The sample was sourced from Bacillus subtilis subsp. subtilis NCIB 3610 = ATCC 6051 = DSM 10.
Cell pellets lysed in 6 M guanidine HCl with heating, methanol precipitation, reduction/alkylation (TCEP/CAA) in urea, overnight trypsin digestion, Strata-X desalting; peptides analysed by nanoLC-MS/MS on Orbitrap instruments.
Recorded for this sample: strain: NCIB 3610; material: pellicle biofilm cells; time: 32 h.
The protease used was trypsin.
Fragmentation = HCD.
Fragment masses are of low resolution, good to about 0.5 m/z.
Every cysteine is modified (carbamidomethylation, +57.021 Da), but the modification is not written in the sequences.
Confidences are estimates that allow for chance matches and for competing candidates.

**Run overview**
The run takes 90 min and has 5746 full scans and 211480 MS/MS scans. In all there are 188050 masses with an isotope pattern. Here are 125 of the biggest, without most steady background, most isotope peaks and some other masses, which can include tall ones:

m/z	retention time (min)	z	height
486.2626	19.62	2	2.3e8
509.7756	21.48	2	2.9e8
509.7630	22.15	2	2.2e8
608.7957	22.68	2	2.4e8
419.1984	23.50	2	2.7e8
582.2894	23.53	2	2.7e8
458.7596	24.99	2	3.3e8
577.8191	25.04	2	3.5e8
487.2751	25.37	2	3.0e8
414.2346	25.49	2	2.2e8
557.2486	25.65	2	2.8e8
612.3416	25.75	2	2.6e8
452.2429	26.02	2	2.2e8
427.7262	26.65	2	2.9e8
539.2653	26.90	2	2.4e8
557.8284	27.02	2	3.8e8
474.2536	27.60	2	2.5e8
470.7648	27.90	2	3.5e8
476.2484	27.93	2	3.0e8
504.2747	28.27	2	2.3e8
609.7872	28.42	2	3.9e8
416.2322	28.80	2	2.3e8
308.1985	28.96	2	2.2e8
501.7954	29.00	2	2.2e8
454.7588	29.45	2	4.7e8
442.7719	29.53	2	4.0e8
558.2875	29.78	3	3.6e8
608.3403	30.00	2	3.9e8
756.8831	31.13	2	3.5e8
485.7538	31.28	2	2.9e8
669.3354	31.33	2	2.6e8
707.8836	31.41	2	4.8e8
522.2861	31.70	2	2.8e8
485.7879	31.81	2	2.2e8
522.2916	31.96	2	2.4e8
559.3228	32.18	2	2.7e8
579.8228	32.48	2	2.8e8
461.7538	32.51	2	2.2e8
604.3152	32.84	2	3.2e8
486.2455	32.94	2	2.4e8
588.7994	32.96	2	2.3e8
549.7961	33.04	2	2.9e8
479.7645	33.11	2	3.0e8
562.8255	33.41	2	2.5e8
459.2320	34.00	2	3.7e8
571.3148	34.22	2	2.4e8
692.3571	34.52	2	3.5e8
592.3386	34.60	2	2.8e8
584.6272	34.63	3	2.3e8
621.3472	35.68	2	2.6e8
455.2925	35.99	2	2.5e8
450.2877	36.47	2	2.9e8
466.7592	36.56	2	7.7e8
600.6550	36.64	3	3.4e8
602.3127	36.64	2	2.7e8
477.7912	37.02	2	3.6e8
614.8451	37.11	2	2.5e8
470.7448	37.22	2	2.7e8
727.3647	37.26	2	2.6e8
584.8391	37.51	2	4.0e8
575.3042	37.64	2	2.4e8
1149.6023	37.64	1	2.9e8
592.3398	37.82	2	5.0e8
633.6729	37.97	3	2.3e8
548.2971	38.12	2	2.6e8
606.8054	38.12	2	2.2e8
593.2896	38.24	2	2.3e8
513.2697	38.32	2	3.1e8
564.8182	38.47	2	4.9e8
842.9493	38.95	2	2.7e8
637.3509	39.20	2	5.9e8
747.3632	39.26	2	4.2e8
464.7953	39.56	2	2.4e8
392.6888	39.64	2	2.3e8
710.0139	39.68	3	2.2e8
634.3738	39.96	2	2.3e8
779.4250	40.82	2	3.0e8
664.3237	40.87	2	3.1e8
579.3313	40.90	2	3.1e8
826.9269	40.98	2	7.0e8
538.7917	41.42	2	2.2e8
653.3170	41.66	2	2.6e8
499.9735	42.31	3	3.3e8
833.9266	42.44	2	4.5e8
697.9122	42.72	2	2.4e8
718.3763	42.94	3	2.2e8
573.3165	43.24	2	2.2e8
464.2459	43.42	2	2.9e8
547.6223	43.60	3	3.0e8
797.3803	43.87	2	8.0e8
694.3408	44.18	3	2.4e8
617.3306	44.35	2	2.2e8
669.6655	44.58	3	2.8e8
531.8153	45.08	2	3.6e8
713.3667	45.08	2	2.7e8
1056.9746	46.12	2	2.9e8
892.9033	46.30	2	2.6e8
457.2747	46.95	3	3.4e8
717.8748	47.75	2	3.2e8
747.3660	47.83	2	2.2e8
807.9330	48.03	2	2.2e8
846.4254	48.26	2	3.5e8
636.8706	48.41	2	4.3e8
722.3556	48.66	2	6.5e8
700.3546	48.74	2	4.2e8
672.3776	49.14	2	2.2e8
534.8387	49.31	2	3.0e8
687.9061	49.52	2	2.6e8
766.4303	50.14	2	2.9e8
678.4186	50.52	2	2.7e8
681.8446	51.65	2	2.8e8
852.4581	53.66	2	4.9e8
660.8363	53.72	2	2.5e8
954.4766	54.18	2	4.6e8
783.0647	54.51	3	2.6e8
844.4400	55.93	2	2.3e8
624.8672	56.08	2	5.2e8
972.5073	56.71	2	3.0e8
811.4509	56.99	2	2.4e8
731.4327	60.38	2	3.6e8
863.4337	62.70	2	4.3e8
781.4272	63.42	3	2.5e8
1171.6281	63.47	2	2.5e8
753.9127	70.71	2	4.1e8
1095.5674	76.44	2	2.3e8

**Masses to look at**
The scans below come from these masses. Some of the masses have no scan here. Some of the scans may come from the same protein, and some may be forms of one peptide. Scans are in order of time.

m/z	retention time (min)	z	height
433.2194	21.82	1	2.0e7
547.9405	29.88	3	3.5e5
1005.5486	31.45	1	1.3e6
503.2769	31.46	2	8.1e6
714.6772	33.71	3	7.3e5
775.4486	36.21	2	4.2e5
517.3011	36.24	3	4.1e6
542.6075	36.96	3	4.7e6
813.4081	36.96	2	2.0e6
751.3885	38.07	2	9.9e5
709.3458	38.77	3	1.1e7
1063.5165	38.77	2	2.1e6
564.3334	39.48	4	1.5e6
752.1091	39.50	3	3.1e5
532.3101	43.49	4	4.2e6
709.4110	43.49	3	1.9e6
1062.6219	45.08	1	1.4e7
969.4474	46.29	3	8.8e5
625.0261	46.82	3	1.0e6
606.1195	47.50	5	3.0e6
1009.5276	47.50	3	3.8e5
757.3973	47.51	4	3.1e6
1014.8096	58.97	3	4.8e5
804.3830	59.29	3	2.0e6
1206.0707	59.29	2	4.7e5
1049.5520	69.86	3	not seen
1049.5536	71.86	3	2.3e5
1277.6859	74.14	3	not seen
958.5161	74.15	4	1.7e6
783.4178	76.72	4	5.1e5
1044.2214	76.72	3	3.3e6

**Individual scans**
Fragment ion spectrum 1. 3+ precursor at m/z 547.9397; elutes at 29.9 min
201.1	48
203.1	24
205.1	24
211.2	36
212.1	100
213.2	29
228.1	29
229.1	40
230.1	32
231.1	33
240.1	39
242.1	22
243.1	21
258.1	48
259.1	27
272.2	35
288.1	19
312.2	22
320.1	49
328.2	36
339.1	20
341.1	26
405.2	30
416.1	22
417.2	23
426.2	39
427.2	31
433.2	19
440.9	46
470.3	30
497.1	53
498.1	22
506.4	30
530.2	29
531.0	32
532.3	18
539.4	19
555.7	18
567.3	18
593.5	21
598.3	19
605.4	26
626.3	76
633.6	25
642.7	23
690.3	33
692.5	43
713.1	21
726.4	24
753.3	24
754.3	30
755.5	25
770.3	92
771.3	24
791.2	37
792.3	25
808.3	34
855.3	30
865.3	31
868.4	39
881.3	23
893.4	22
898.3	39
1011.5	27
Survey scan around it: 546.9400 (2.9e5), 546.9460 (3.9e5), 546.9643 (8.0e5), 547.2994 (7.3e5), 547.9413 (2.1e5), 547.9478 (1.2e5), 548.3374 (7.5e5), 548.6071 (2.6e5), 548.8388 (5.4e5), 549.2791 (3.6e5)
Marked peaks: 205.1: b2, 312.2: y2, 320.1: b3, 405.2: a4, 426.2: y4, 433.2: b4, 497.1: y5, 498.1: y5 iso1, 506.4: y10++, 555.7: y11++, 605.4: y12++, 626.3: y6, 726.4: b7-H2O, 753.3: y8-NH3, 770.3: y8, 771.3: y8 iso1, 898.3: y9, 1011.5: y10
Candidate sequences: {"GM[+15.9949]DIVVLQGSEAGGHR": "99%"}
Source protein: Probable nitronate monooxygenase (yrpB, O05413)

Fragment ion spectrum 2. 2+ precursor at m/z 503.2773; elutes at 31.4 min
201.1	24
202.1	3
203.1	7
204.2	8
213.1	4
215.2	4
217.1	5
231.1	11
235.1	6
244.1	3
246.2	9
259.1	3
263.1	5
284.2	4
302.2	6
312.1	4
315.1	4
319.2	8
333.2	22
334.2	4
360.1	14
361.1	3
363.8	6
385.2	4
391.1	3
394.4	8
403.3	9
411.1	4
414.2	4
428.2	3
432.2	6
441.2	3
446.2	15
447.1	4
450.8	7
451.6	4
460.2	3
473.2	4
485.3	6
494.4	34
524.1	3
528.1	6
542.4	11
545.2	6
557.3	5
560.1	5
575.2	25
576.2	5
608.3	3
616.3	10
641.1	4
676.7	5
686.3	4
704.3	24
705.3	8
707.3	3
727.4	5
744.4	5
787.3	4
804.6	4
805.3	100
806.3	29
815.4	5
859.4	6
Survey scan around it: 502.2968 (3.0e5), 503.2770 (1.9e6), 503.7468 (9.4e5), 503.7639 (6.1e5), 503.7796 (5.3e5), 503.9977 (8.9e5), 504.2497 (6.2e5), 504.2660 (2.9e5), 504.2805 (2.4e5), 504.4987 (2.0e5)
Marked peaks: 201.1: b2, 246.2: y2, 302.2: b3, 315.1: y3-H2O, 333.2: y3, 403.3: y7++, 428.2: y4-H2O, 446.2: y4, 447.1: y4 iso1, 494.4: prec-H2O++, 557.3: y5-H2O, 560.1: b5, 575.2: y5, 576.2: y5 iso1, 686.3: y6-H2O, 704.3: y6, 705.3: y6 iso1, 787.3: y7-H2O, 805.3: y7, 806.3: y7 iso1, 859.4: b8
Candidate sequences: {"SLTEEISVK": "99%"}
Source protein: Probable nitronate monooxygenase (yrpB, O05413)

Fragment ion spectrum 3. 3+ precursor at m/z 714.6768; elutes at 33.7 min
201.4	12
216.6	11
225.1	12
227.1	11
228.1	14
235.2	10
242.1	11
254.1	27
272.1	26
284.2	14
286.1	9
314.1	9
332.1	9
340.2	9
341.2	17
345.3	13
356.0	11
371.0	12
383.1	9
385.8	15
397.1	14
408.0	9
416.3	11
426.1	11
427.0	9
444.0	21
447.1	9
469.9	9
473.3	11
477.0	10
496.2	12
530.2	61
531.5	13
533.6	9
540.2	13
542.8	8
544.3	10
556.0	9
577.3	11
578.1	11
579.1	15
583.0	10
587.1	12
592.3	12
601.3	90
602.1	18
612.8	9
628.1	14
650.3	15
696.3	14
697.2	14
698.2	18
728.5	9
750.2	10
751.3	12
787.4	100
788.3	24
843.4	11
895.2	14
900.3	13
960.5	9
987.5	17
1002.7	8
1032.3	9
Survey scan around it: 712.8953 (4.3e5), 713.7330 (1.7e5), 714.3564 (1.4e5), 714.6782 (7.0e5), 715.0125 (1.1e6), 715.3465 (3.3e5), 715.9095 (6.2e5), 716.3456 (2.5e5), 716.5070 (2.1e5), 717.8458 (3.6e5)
Marked peaks: 254.1: b3-H2O, 272.1: b3, 383.1: b7++ or b4-NH3, 473.3: y4, 530.2: y5, 601.3: y6, 602.1: y6 iso1, 787.4: y7, 788.3: y7 iso1, 900.3: y8, 987.5: y9
Candidate sequences: {"ASLQNNHDQM[+15.9949]SLWAGQGIR": "99%"}
Source protein: Probable nitronate monooxygenase (yrpB, O05413)

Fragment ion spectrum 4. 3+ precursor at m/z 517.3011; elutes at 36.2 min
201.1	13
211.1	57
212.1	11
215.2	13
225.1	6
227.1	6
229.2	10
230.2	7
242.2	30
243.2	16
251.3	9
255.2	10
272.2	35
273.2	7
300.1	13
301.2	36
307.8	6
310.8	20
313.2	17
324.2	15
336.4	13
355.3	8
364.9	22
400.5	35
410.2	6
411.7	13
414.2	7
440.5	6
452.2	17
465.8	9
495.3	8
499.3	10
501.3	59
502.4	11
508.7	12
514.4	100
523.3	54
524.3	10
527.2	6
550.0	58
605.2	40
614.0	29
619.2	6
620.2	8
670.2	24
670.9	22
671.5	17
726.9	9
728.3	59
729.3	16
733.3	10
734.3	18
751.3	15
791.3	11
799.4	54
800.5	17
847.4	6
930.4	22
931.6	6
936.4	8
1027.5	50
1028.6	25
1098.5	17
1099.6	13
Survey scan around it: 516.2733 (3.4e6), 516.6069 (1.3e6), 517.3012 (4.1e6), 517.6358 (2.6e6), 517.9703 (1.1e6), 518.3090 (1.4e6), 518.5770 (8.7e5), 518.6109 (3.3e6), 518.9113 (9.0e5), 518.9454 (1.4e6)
Marked peaks: 211.1: b2, 251.3: y4++, 272.2: y2, 307.8: y5++, 310.8: b6++ or y9+++, 324.2: b3, 364.9: y7++, 400.5: y8++, 411.7: b8++, 440.5: b9++, 452.2: b4, 465.8: y9++, 495.3: a5, 501.3: y4, 502.4: y4 iso1, 514.4: y10++, 523.3: b5, 524.3: b5 iso1, 550.0: y11++, 614.0: y12++, 620.2: b6, 670.2: y13++, 726.9: y14++, 728.3: y7, 729.3: y7 iso1, 734.3: b7-NH3, 751.3: b7, 799.4: y8, 800.5: y8 iso1, 930.4: y9, 931.6: y9 iso1, 936.4: b10, 1027.5: y10, 1028.6: y10 iso1, 1098.5: y11, 1099.6: y11 iso1
Candidate sequences: {"PIIQAPMAGGITKPR": "99%"}
Source protein: Probable nitronate monooxygenase (yrpB, O05413)

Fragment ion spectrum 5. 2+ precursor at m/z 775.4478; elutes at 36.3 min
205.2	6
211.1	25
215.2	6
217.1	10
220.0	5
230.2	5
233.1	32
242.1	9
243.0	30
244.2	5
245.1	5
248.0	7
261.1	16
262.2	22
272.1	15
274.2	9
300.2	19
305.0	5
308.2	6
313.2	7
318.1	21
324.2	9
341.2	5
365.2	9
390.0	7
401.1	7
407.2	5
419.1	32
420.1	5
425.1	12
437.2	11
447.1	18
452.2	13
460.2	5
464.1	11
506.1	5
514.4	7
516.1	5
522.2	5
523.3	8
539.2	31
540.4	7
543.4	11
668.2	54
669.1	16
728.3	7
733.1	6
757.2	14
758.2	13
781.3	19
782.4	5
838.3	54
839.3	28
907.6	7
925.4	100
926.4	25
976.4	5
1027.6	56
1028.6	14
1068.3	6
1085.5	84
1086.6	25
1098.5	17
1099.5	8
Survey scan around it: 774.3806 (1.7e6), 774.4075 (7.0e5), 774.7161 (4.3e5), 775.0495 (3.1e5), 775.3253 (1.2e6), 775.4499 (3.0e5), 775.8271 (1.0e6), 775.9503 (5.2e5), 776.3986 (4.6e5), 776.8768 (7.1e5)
The same neutral mass as scan 4, in a different charge state and at about the same time. Shared peaks include that scan's b3, b4, b5, y2, y7, y10, y10++ and y11.
Marked peaks: 211.1: b2, 272.1: y2, 324.2: b3, 452.2: b4, 506.1: b5-NH3, 514.4: y10++, 523.3: b5, 728.3: y7, 781.3: y8-H2O, 1027.6: y10, 1028.6: y10 iso1, 1098.5: y11, 1099.5: y11 iso1
Candidate sequences: {"PIIQAPMAGGITKPR": "75%"}
Source protein: Probable nitronate monooxygenase (yrpB, O05413), if the peptide is right

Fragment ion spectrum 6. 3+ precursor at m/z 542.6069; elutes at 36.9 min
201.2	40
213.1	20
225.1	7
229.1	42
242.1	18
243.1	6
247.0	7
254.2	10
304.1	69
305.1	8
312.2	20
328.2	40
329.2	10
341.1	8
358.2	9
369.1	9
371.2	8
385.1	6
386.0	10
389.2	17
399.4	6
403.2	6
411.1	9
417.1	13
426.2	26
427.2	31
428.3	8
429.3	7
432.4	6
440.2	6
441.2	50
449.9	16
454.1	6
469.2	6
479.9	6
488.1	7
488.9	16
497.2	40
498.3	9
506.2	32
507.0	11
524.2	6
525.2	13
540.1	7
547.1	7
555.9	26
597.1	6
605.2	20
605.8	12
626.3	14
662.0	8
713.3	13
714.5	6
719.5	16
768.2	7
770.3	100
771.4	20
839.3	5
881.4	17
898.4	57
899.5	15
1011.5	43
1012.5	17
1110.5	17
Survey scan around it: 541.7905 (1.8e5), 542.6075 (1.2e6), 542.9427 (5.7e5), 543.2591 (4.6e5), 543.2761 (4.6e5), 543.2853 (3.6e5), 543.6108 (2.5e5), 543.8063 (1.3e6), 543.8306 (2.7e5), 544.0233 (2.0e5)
Against scan 1, this peptide measures about 16.00 Da lighter. Shared peaks include that scan's y5, y6, y8, y9, y10, y10++, y11++ and y12++. Moved by the same mass: scan 1's b3 to 304.1, b4 to 417.1.
Marked peaks: 304.1: b3, 312.2: y2, 369.1: y3, 386.0: y8++, 389.2: a4, 417.1: b4, 426.2: y4, 449.9: y9++, 497.2: y5, 498.3: y5 iso1, 506.2: y10++, 555.9: y11++, 605.2: y12++, 626.3: y6, 662.0: y13++, 713.3: y7, 714.5: y7 iso1, 719.5: y14++, 770.3: y8, 771.4: y8 iso1, 898.4: y9, 899.5: y9 iso1, 1011.5: y10, 1012.5: y10 iso1, 1110.5: y11
Candidate sequences: {"GMDIVVLQGSEAGGHR": "99%"}
Source protein: Probable nitronate monooxygenase (yrpB, O05413)

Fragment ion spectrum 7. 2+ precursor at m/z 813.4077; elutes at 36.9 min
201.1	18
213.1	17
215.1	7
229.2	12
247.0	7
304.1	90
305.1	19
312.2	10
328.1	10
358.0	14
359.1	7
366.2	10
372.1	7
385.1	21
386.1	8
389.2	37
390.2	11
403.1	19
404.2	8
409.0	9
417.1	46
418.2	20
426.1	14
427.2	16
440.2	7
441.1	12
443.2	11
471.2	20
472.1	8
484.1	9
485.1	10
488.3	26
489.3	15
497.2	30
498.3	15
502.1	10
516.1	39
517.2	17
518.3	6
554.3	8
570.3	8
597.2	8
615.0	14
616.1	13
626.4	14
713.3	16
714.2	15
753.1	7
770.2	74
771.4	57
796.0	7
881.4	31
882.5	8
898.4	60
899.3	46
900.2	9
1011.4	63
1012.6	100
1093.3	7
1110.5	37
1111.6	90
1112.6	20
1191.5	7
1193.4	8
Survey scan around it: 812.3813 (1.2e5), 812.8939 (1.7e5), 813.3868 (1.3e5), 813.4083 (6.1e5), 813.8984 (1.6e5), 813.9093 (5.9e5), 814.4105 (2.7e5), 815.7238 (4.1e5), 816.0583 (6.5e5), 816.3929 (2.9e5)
The same neutral mass as scan 6, in a different charge state and at about the same time. Recurring here: scan 6's y2, y4, y5, y7, y8, y9, y10 and y11.
Marked peaks: 304.1: b3, 312.2: y2, 389.2: a4, 409.0: y4-NH3, 417.1: b4, 426.1: y4, 497.2: y5, 516.1: b5, 517.2: b5 iso1, 597.2: b6-H2O, 713.3: y7, 753.1: y8-NH3, 770.2: y8, 898.4: y9, 1011.4: y10, 1110.5: y11, 1111.6: b11-H2O, 1112.6: b11-H2O iso1, 1191.5: y12-H2O
Candidate sequences: {"GMDIVVLQGSEAGGHR": "99%"}
Source protein: Probable nitronate monooxygenase (yrpB, O05413)

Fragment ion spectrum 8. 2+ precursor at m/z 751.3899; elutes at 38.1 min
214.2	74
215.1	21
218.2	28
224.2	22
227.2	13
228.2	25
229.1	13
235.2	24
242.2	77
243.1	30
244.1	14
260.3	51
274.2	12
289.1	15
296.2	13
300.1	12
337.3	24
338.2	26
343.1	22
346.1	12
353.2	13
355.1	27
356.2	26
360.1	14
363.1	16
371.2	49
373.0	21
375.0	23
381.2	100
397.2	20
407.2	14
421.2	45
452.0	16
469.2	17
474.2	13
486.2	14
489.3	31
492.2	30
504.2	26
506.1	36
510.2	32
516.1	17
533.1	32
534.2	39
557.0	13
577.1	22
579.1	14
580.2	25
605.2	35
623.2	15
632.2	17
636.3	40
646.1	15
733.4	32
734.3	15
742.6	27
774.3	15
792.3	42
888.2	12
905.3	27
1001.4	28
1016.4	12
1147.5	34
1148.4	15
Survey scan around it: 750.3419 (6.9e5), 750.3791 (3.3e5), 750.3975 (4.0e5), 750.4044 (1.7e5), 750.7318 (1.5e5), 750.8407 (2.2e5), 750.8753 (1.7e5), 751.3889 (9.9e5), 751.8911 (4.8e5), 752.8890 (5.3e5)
Marked peaks: 214.2: a2, 224.2: b2-H2O, 242.2: b2, 260.3: y2, 338.2: b3-NH3, 355.1: b3, 375.0: y3, 469.2: b4, 504.2: y4, 580.2: b5-NH3, 632.2: y5, 742.6: prec-H2O++, 774.3: y6-H2O, 792.3: y6, 905.3: y7, 1016.4: y8-NH3, 1147.5: y9, 1148.4: y9 iso1
Candidate sequences: {"QLLNQLCQEDIK": "99%"}
Source protein: Probable nitronate monooxygenase (yrpB, O05413)

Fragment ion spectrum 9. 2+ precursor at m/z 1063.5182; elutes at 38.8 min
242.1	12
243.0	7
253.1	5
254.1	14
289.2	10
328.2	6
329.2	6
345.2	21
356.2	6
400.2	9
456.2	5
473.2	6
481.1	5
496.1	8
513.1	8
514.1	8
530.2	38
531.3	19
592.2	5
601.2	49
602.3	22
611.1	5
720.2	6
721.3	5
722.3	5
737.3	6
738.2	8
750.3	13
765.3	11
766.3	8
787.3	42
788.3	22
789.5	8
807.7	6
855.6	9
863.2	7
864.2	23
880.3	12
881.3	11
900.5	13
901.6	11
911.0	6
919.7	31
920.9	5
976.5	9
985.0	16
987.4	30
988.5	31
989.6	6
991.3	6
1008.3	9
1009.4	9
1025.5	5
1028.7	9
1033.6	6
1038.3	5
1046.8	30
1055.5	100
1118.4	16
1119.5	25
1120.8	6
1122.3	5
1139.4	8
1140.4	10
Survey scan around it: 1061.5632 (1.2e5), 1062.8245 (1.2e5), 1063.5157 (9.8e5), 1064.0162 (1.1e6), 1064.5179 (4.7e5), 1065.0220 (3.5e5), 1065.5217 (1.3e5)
Against scan 3, the neutral mass is about 15.99 Da lighter. Shared peaks include that scan's y4, y5, y6, y7, y8 and y9.
Marked peaks: 254.1: b3-H2O, 328.2: y3-NH3, 345.2: y3, 400.2: b4, 456.2: y4-NH3, 473.2: y4, 496.1: b5-H2O, 513.1: y5-NH3, 514.1: b5, 530.2: y5, 601.2: y6, 602.3: y6 iso1, 611.1: b6-NH3, 737.3: a7, 765.3: b7, 787.3: y7, 788.3: y7 iso1, 863.2: b8-NH3, 880.3: b8, 900.5: y8, 919.7: b17++, 976.5: b18++, 987.4: y9, 991.3: b9-NH3, 1008.3: b9, 1055.5: prec-NH3++, 1118.4: y10, 1122.3: b10-NH3, 1139.4: b10
Candidate sequences: {"ASLQNNHDQMSLWAGQGIR": "99%"}
Source protein: Probable nitronate monooxygenase (yrpB, O05413)

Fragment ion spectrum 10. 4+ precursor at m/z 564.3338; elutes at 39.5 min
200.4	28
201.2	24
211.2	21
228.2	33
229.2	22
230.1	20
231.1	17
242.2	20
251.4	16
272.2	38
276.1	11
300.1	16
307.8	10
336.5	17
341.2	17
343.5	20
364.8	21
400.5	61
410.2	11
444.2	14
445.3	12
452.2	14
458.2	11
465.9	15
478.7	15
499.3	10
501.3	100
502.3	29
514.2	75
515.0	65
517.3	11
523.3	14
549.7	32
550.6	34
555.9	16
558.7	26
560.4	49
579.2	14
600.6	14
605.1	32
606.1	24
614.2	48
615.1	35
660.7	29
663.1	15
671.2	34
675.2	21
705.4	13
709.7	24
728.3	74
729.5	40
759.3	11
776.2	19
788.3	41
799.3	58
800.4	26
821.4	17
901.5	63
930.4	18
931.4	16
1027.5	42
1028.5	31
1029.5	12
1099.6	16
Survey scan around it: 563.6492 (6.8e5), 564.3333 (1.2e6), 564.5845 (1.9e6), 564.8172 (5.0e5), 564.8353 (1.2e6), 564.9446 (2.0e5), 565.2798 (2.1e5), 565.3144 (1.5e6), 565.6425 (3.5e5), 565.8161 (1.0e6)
Against scan 4, this peptide measures about 704.42 Da heavier. Shared peaks include that scan's y7, y7++, y8, y9, y9++, y10, y10++ and y11++.
Marked peaks: 272.2: y2, 276.1: b2, 307.8: y5++, 364.8: y7++, 458.2: b8++ or b4-H2O, 465.9: y9++, 501.3: y4, 502.3: y4 iso1, 514.2: y10++, 517.3: y15+++, 549.7: y11++, 663.1: b12++, 671.2: y6, 705.4: b6, 728.3: y7, 799.3: y8, 800.4: y8 iso1, 821.4: b16++, 930.4: y9, 1027.5: y10
Candidate sequences: {"KFSLTKPIIQAPMAGGITKPR": "99%"}
Source protein: Probable nitronate monooxygenase (yrpB, O05413)

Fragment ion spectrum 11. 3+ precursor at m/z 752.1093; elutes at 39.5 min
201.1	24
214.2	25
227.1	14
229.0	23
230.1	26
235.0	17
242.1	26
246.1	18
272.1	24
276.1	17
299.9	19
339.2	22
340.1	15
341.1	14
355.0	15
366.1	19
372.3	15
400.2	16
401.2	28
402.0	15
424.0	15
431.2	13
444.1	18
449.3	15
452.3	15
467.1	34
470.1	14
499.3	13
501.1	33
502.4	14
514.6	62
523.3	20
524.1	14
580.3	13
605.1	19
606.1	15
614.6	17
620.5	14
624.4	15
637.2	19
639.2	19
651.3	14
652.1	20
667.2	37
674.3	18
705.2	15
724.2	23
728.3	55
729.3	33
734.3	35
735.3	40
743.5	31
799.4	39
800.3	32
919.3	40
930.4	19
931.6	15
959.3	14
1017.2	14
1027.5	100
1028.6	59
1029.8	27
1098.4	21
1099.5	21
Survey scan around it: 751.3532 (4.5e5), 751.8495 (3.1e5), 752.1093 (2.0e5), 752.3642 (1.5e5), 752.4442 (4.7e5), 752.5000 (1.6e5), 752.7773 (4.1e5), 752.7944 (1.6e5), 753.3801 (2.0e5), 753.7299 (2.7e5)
The same neutral mass as scan 10, at another charge and at about the same time. Shared peaks include that scan's b6, y2, y4, y7, y8, y9, y10 and y10++.
Marked peaks: 272.1: y2, 276.1: b2, 400.2: y3, 501.1: y4, 514.6: y10++, 614.6: b11++, 705.2: b6, 728.3: y7, 729.3: y7 iso1, 799.4: y8, 930.4: y9, 1027.5: y10, 1098.4: y11
Candidate sequences: {"KFSLTKPIIQAPMAGGITKPR": "99%"}
Source protein: Probable nitronate monooxygenase (yrpB, O05413)

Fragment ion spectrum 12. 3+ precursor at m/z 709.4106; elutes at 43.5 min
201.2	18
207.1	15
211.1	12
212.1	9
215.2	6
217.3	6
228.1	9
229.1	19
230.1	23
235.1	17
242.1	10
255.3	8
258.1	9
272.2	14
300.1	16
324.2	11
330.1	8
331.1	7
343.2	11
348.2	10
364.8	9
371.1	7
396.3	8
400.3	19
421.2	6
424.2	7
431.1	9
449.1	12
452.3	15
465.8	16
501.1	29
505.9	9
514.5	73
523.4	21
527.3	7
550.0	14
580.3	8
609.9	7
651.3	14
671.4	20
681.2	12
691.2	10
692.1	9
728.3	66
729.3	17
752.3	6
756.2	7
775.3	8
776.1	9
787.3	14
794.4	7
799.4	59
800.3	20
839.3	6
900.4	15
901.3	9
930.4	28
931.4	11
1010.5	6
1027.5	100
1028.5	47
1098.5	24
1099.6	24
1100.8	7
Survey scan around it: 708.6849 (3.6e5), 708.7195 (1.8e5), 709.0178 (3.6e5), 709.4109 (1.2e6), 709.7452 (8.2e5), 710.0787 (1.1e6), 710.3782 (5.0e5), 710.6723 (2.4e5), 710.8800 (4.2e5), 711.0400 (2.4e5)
Against scan 11, this peptide measures about 128.10 Da lighter. The peaks in common include that scan's y3, y4, y7, y8, y9, y10, y10++ and y11.
Marked peaks: 207.1: a2, 235.1: b2, 272.2: y2, 330.1: b3-H2O, 348.2: b3, 364.8: y7++, 400.3: y3, 421.2: a4, 431.1: b4-H2O, 449.1: b4, 465.8: y9++, 501.1: y4, 514.5: y10++, 550.0: y11++, 671.4: y6, 728.3: y7, 729.3: y7 iso1, 775.3: y15++, 787.3: b7, 799.4: y8, 800.3: y8 iso1, 839.3: y16++, 900.4: b8, 901.3: b8 iso1, 930.4: y9, 931.4: y9 iso1, 1027.5: y10, 1098.5: y11
Candidate sequences: {"FSLTKPIIQAPMAGGITKPR": "99%"}
Source protein: Probable nitronate monooxygenase (yrpB, O05413)

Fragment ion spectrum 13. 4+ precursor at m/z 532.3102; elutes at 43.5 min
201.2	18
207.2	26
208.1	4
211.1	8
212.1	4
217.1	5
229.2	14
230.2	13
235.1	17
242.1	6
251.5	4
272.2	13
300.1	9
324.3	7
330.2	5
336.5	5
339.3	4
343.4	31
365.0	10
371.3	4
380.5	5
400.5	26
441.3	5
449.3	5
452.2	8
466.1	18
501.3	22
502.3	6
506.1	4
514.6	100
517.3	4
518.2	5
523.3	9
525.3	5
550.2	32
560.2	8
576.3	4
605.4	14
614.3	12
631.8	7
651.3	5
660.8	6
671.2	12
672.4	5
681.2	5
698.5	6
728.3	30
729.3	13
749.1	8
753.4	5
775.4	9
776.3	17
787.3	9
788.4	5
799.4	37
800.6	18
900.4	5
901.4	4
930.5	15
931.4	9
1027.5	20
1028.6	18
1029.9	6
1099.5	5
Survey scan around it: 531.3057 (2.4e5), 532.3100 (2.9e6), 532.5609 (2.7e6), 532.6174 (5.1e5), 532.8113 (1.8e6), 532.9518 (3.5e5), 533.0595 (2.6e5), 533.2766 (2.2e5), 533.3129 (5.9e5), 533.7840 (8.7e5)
The same neutral mass as scan 12, at another charge and at about the same time. Recurring here: that scan's b8, y2, y4, y7++, y8, y9, y10 and y15++.
Marked peaks: 207.2: a2, 217.1: b2-H2O, 235.1: b2, 272.2: y2, 330.2: b3-H2O, 343.4: y10+++, 365.0: y7++, 449.3: b4, 501.3: y4, 502.3: y4 iso1, 514.6: y10++ or b9++, 550.2: b10++ or y11++, 560.2: y16+++ or b5-NH3, 614.3: y5 or y12++, 728.3: b14++ or y7, 775.4: y15++, 787.3: b7, 788.4: b7 iso1, 799.4: y8, 900.4: b8, 930.5: y9, 931.4: y9 iso1, 1027.5: y10, 1099.5: b10
Candidate sequences: {"FSLTKPIIQAPMAGGITKPR": "99%"}
Source protein: Probable nitronate monooxygenase (yrpB, O05413)

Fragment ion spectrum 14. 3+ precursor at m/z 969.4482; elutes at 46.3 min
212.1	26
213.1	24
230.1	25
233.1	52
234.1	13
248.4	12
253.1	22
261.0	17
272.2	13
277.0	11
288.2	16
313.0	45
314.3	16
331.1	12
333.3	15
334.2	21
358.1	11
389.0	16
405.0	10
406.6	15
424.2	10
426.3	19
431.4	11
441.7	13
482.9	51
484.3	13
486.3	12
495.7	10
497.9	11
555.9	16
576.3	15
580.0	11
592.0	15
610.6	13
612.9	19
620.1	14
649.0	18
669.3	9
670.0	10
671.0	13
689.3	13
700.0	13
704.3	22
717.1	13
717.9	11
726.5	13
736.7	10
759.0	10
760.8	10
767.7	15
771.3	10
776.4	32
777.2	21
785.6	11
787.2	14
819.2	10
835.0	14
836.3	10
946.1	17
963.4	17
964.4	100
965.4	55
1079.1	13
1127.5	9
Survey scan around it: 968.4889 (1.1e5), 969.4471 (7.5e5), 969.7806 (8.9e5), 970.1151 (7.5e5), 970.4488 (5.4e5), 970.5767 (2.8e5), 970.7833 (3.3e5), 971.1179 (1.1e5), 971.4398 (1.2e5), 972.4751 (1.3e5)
Marked peaks: 230.1: y2-H2O, 334.2: b2, 482.9: y8++, 576.3: y5, 592.0: b4, 612.9: y10++, 669.3: y11++, 704.3: y6, 776.4: b12-H2O++, 964.4: y8, 965.4: y8 iso1, 1127.5: y9
Candidate sequences: {"WM[+15.9949]EENEQFETQTLPYPYQNTLTK": "99%"}
Source protein: Probable nitronate monooxygenase (yrpB, O05413)

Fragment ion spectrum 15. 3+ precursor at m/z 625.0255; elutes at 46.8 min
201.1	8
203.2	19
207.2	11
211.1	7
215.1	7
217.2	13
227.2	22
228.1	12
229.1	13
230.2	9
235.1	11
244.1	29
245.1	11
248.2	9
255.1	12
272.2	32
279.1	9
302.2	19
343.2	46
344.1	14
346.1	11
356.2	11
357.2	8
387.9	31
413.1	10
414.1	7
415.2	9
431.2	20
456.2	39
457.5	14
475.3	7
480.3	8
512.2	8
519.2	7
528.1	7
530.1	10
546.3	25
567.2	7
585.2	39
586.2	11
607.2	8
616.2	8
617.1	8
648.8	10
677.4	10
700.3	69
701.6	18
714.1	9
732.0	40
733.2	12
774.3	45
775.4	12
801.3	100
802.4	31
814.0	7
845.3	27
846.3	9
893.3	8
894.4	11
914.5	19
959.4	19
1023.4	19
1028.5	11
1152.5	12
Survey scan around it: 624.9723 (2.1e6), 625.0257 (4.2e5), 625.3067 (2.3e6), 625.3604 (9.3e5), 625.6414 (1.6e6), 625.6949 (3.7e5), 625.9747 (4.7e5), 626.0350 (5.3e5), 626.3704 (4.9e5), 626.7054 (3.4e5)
Against scan 12, the neutral mass is about 253.16 Da lighter. Recurring here: that scan's b2. Moved by the same mass: that scan's y4 to 248.2 (y2 here), y7 to 475.3 (y5 here), y8 to 546.3 (y6 here), y9 to 677.4 (y7 here), y10 to 774.3 (y8 here).
Marked peaks: 207.2: a2, 235.1: b2, 248.2: y2, 343.2: y3-H2O, 387.9: y8++, 431.2: b4-H2O, 475.3: y5, 528.1: y6-H2O, 546.3: y6, 648.8: y13++, 677.4: y7, 700.3: b13++, 774.3: y8, 775.4: y8 iso1, 845.3: y9, 846.3: y9 iso1, 1028.5: b9
Candidate sequences: {"FSLTKPIIQAPMAGGITK": "90%"}
Source protein: Probable nitronate monooxygenase (yrpB, O05413)

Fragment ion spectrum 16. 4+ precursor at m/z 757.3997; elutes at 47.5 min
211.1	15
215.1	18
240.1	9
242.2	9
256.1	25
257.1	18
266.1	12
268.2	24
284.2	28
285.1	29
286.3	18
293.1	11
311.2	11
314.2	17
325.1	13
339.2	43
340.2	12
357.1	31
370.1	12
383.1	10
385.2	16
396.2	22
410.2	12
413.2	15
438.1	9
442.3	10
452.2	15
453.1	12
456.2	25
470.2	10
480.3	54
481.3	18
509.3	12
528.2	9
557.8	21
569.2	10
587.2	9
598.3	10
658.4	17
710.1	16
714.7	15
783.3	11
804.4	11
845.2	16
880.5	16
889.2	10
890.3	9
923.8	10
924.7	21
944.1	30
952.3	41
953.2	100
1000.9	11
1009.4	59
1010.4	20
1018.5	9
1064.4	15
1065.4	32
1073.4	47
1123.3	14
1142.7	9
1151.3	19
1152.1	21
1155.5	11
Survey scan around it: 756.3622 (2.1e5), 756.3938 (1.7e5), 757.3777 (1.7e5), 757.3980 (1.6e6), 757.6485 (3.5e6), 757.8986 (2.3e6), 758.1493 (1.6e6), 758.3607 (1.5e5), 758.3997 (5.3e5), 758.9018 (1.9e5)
Marked peaks: 256.1: b3, 266.1: y2-H2O, 284.2: y2, 339.2: b4-H2O, 357.1: b4, 383.1: y3, 452.2: b5-H2O, 470.2: b5, 480.3: y4, 481.3: y4 iso1, 509.3: b6-H2O, 598.3: b7, 658.4: y11++, 783.3: b9, 845.2: y14++, 880.5: y15++, 923.8: y16++, 952.3: y17++, 1009.4: y18++, 1018.5: y9, 1073.4: y19++, 1151.3: y21++, 1155.5: y10
Candidate sequences: {"AALTLGAQGVQIGSAFLICHESNAHPVHK": "99%"}
Source protein: Probable nitronate monooxygenase (yrpB, O05413)

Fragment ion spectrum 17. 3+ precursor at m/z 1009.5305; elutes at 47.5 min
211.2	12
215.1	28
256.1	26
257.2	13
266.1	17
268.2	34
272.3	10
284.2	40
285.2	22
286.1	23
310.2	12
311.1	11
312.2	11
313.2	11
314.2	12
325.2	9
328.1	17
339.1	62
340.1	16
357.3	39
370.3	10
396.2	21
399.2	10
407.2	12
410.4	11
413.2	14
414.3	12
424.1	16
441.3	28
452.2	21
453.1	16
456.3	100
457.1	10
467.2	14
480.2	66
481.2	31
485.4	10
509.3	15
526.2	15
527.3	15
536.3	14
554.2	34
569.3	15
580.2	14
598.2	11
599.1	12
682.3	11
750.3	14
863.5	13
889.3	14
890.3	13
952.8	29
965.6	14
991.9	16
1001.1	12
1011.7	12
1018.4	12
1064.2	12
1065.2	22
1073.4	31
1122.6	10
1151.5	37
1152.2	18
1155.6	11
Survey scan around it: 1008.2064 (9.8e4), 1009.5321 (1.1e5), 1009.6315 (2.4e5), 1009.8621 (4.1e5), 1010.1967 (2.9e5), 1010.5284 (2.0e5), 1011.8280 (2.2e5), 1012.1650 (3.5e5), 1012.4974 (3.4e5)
Same neutral mass as scan 16, at another charge and at about the same time. Recurring here: that scan's b4, b7, y2, y4, y9, y10, y19++ and y21++.
Marked peaks: 256.1: b3, 266.1: y2-H2O, 284.2: y2, 339.1: b4-H2O, 357.3: b4, 452.2: b5-H2O, 480.2: y4, 509.3: b6-H2O, 598.2: b7, 889.3: y8, 952.8: y17++, 1018.4: y9, 1073.4: y19++, 1122.6: y20++, 1151.5: y21++, 1155.6: y10
Candidate sequences: {"AALTLGAQGVQIGSAFLICHESNAHPVHK": "90%"}
Source protein: Probable nitronate monooxygenase (yrpB, O05413)

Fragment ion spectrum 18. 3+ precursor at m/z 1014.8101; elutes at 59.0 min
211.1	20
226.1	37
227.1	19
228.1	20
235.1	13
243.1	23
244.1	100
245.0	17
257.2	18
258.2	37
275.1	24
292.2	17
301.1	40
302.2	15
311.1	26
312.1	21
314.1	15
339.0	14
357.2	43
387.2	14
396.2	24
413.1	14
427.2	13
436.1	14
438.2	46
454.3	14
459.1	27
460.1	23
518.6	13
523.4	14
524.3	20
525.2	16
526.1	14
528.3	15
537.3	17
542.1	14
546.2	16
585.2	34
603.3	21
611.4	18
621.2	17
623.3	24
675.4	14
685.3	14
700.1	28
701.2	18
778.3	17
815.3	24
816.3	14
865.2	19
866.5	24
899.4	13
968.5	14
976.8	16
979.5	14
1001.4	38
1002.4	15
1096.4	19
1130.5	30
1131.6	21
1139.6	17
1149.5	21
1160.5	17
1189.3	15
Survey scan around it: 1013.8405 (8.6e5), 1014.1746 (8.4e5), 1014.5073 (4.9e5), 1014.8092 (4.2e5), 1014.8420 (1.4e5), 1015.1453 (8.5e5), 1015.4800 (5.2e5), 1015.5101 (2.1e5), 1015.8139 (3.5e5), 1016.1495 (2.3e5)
Marked peaks: 226.1: b2-H2O, 244.1: b2, 257.2: y2-H2O, 275.1: y2, 357.2: b3, 438.2: y3, 454.3: b4, 585.2: y4, 815.3: y6, 816.3: y6 iso1, 979.5: b9, 1001.4: y7, 1002.4: y7 iso1, 1130.5: y8, 1131.6: y8 iso1
Candidate sequences: {"ENIPLANQVNQFTSVQEEWDDFYQK": "90%"}
Source protein: Probable nitronate monooxygenase (yrpB, O05413)

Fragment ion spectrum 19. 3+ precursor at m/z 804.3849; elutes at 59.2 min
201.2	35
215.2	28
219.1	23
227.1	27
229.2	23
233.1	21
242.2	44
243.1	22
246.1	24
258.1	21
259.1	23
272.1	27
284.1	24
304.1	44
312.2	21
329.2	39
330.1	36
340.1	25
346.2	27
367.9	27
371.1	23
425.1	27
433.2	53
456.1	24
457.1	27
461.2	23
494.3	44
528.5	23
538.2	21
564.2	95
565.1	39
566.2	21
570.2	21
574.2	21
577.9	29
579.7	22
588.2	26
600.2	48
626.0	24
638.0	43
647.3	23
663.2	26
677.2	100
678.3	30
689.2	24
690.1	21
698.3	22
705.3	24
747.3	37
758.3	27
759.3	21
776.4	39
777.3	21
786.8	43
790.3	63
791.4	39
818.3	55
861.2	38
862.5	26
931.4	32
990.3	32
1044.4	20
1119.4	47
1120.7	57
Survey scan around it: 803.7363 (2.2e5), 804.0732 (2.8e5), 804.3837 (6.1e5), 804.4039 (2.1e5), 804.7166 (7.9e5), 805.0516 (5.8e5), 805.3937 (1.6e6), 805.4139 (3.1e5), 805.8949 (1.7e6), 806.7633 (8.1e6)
Marked peaks: 304.1: y2, 433.2: y3, 564.2: y4, 565.1: y4 iso1, 588.2: b12-H2O++, 647.3: b13++, 663.2: b6, 677.2: y5, 678.3: y5 iso1, 758.3: b7-H2O, 790.3: y6, 791.4: y6 iso1, 818.3: y15++, 861.2: y7, 931.4: y17++, 990.3: y8, 1119.4: y9
Candidate sequences: {"TAGCCLIGTASTVEEALLMEER": "99%"}
Source protein: Probable nitronate monooxygenase (yrpB, O05413)

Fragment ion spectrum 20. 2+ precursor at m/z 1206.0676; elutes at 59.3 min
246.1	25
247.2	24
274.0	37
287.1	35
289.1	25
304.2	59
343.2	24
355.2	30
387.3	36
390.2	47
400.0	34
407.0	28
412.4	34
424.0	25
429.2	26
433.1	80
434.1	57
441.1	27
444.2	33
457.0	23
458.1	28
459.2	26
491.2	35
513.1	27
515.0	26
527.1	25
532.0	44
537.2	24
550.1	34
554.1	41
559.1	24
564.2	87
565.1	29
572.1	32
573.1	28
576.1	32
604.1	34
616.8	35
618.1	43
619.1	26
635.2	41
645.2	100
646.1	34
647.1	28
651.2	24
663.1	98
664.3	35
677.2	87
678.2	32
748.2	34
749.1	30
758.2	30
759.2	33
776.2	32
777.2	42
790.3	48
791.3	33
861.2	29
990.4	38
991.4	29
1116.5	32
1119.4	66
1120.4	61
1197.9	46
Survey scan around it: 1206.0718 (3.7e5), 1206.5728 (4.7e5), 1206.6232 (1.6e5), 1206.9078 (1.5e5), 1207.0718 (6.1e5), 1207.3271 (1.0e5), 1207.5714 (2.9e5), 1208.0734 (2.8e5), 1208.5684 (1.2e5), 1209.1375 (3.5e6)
The same neutral mass as scan 19, at another charge and at about the same time. Shared peaks include that scan's y2, y3, y4, y5, y6, y7, y8 and y9.
Marked peaks: 304.2: y2, 390.2: b4, 433.1: y3, 532.0: b5-H2O, 550.1: b5, 564.2: y4, 565.1: y4 iso1, 645.2: b6-H2O, 646.1: b6-H2O iso1, 651.2: y11-H2O++, 663.1: b6, 664.3: b6 iso1, 677.2: y5, 678.2: y5 iso1, 758.2: b7-H2O, 776.2: b7, 790.3: y6, 861.2: y7, 990.4: y8, 991.4: y8 iso1, 1119.4: y9
Candidate sequences: {"TAGCCLIGTASTVEEALLMEER": "99%"}
Source protein: Probable nitronate monooxygenase (yrpB, O05413)

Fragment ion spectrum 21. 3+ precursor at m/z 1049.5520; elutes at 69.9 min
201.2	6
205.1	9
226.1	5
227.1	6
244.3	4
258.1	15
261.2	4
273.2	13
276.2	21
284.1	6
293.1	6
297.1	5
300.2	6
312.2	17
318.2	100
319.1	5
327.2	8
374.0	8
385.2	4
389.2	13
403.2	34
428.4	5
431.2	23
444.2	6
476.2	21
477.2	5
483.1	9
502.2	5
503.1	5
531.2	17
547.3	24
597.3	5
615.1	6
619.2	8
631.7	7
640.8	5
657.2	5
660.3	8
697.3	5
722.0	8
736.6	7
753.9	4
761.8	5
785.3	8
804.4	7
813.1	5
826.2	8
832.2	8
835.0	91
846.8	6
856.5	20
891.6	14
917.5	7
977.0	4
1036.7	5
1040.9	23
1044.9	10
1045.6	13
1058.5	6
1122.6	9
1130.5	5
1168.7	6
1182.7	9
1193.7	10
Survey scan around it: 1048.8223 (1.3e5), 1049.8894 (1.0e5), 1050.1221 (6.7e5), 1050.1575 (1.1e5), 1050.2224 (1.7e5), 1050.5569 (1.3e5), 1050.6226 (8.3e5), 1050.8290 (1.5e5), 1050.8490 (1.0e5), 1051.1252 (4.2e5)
Marked peaks: 312.2: y2, 327.2: b4-H2O, 444.2: b5, 483.1: b6-H2O, 619.2: y12++, 785.3: y7, 856.5: y8, 1044.9: y21++ or b22-H2O++, 1058.5: b11, 1122.6: y11-NH3, 1193.7: y24++
Candidate sequences: {"GESAVGLM[+15.9949]ALIPQAADALSVPVIAAGGMIDHR": "90%"}
Source protein: Probable nitronate monooxygenase (yrpB, O05413)

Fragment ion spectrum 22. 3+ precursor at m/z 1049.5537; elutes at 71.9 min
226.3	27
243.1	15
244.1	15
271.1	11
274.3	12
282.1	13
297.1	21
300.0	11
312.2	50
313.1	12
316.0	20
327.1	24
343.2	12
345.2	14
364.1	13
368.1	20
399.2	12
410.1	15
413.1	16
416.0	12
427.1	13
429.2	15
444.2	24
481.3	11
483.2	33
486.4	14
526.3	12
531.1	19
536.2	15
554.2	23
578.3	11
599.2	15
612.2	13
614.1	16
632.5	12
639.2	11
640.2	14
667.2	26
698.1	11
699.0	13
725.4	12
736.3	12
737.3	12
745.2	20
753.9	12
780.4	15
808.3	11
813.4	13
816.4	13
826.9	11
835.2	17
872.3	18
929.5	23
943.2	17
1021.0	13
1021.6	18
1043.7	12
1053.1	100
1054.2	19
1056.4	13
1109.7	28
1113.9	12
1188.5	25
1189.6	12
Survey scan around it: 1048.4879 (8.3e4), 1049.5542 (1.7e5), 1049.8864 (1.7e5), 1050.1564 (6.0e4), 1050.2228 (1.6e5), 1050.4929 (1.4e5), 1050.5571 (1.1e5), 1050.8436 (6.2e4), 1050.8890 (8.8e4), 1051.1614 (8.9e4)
Marked peaks: 312.2: y2, 327.1: b4-H2O, 345.2: b4, 410.1: y3-NH3, 427.1: y3, 444.2: b5, 483.2: b6-H2O, 614.1: b7, 745.2: b8, 816.4: b9, 872.3: y8, 929.5: b10, 943.2: y9, 1043.7: prec-H2O+++, 1053.1: y21++, 1056.4: y10, 1109.7: y22++
Candidate sequences: {"GESAVGLMALIPQAADALSVPVIAAGGM[+15.9949]IDHR": "90%"}
Source protein: Probable nitronate monooxygenase (yrpB, O05413)

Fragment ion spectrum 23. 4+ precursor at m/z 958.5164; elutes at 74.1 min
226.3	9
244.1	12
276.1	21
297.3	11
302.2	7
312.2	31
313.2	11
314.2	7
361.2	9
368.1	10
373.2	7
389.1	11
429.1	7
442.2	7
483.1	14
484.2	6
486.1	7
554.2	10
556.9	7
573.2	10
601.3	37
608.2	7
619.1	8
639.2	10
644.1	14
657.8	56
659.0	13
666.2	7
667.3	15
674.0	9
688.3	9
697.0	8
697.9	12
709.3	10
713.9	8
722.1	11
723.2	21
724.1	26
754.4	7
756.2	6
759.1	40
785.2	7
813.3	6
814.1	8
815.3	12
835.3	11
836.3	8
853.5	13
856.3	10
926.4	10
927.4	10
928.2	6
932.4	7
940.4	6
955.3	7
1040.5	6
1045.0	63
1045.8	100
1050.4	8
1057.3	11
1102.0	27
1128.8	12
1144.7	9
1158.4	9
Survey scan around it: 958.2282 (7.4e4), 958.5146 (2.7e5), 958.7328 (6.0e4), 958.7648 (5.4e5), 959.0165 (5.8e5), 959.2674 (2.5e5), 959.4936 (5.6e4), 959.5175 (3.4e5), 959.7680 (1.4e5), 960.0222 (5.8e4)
Compared with scan 21, this peptide measures about 684.40 Da heavier. Shared peaks include that scan's y2, y7, y8 and y12++.
Marked peaks: 276.1: b3, 312.2: y2, 361.2: a4, 389.1: b4, 486.1: b5, 573.2: b6, 601.3: b13++, 619.1: y12++, 657.8: b14++, 759.1: b16++, 785.2: y7, 856.3: y8, 932.4: y19++, 1040.5: y10, 1045.0: y21++, 1102.0: y22++, 1144.7: b12, 1158.4: y23++
Candidate sequences: {"GAFLPSKGESAVGLMALIPQAADALSVPVIAAGGMIDHR": "99%"}
Source protein: Probable nitronate monooxygenase (yrpB, O05413)

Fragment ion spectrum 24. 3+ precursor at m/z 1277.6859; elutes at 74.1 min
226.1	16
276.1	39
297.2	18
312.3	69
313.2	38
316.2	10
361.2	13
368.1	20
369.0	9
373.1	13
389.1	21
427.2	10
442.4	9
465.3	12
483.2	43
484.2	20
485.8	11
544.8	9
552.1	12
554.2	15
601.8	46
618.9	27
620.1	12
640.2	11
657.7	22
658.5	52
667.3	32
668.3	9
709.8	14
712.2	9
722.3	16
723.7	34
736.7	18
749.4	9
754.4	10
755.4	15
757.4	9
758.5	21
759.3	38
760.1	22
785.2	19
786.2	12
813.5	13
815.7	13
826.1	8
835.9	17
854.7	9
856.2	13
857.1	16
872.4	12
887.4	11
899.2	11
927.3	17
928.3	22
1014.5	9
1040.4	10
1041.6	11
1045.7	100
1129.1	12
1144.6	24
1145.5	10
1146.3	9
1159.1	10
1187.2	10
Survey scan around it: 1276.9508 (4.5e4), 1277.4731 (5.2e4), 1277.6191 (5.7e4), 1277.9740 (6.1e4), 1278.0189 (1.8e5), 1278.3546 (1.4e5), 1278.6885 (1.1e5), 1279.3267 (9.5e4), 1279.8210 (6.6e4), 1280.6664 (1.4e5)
The same neutral mass as scan 23, in a different charge state and at about the same time. The peaks in common include scan 23's b4, b12, b13++, b16++, y2, y7, y10 and y12++.
Marked peaks: 276.1: b3, 312.3: y2, 389.1: b4, 427.2: y3, 601.8: b13++, 618.9: y12++, 723.7: b15++, 758.5: b8, 759.3: b16++, 785.2: y7, 786.2: y7 iso1, 815.7: b17++, 887.4: b9, 927.3: y9, 1040.4: y10, 1144.6: b12, 1145.5: b12 iso1
Candidate sequences: {"GAFLPSKGESAVGLMALIPQAADALSVPVIAAGGMIDHR": "99%"}
Source protein: Probable nitronate monooxygenase (yrpB, O05413)

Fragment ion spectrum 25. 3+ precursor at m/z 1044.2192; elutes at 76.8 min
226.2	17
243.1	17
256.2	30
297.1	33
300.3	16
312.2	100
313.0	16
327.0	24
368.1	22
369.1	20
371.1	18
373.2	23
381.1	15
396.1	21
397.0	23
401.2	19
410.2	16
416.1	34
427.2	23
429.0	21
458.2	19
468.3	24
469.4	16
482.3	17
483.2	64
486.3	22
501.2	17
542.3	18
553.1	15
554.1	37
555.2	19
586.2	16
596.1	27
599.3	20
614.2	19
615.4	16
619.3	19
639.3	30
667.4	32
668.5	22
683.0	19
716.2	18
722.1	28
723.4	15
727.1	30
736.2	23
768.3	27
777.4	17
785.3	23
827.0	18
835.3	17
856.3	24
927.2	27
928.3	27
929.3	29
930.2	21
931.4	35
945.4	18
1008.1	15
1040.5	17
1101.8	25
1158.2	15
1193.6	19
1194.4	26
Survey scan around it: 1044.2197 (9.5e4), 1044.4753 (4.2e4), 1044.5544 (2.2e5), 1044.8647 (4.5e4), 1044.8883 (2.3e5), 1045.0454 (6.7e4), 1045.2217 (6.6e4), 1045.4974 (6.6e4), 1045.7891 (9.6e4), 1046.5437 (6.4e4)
Compared with scan 21, the neutral mass is about 16.00 Da lighter. The peaks in common include that scan's y2, y7 and y8.
Marked peaks: 312.2: y2, 327.0: b4-H2O, 416.1: a5, 427.2: y3, 483.2: b6-H2O, 501.2: b6, 596.1: b7-H2O, 614.2: b7, 768.3: y7-NH3 or y15++, 785.3: y7, 856.3: y8, 927.2: y9, 929.3: b10, 930.2: b10 iso1, 1040.5: y10, 1101.8: y22++, 1158.2: y23++
Candidate sequences: {"GESAVGLMALIPQAADALSVPVIAAGGMIDHR": "90%"}
Source protein: Probable nitronate monooxygenase (yrpB, O05413)

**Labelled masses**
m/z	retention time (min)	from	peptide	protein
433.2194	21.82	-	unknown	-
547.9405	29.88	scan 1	GM[+15.9949]DIVVLQGSEAGGHR	yrpB
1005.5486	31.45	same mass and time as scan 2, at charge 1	SLTEEISVK	yrpB
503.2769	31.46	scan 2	SLTEEISVK	yrpB
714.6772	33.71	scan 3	ASLQNNHDQM[+15.9949]SLWAGQGIR	yrpB
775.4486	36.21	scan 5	PIIQAPMAGGITKPR (uncertain)	yrpB, if the peptide is right
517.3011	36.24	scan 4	PIIQAPMAGGITKPR	yrpB
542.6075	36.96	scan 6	GMDIVVLQGSEAGGHR	yrpB
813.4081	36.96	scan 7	GMDIVVLQGSEAGGHR	yrpB
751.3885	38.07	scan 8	QLLNQLCQEDIK	yrpB
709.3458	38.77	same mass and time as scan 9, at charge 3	ASLQNNHDQMSLWAGQGIR	yrpB
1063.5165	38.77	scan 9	ASLQNNHDQMSLWAGQGIR	yrpB
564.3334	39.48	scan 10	KFSLTKPIIQAPMAGGITKPR	yrpB
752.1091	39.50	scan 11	KFSLTKPIIQAPMAGGITKPR	yrpB
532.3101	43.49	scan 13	FSLTKPIIQAPMAGGITKPR	yrpB
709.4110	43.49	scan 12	FSLTKPIIQAPMAGGITKPR	yrpB
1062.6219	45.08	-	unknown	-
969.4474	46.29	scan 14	WM[+15.9949]EENEQFETQTLPYPYQNTLTK	yrpB
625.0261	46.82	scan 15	FSLTKPIIQAPMAGGITK	yrpB
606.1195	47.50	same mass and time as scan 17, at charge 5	AALTLGAQGVQIGSAFLICHESNAHPVHK	yrpB
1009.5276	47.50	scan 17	AALTLGAQGVQIGSAFLICHESNAHPVHK	yrpB
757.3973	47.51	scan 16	AALTLGAQGVQIGSAFLICHESNAHPVHK	yrpB
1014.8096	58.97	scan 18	ENIPLANQVNQFTSVQEEWDDFYQK	yrpB
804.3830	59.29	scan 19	TAGCCLIGTASTVEEALLMEER	yrpB
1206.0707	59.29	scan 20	TAGCCLIGTASTVEEALLMEER	yrpB
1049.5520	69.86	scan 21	GESAVGLM[+15.9949]ALIPQAADALSVPVIAAGGMIDHR	yrpB
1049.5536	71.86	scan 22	GESAVGLMALIPQAADALSVPVIAAGGM[+15.9949]IDHR	yrpB
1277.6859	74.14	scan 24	GAFLPSKGESAVGLMALIPQAADALSVPVIAAGGMIDHR	yrpB
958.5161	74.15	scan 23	GAFLPSKGESAVGLMALIPQAADALSVPVIAAGGMIDHR	yrpB
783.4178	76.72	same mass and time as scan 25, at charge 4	GESAVGLMALIPQAADALSVPVIAAGGMIDHR	yrpB
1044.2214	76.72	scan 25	GESAVGLMALIPQAADALSVPVIAAGGMIDHR	yrpB

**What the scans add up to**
- Scans 1, 2, 3, 4, 6, 7, 8, 9, 10, 11, 12, 13, 14, 15, 16, 17, 18, 19, 20, 21, 22, 23, 24 and 25: 14 peptides of Probable nitronate monooxygenase (yrpB, O05413). These scans cover residues 7-27, 89-113, 142-218, 222-250, 279-301 and 307-346 of its 347 residues. Scan 5 may belong here too.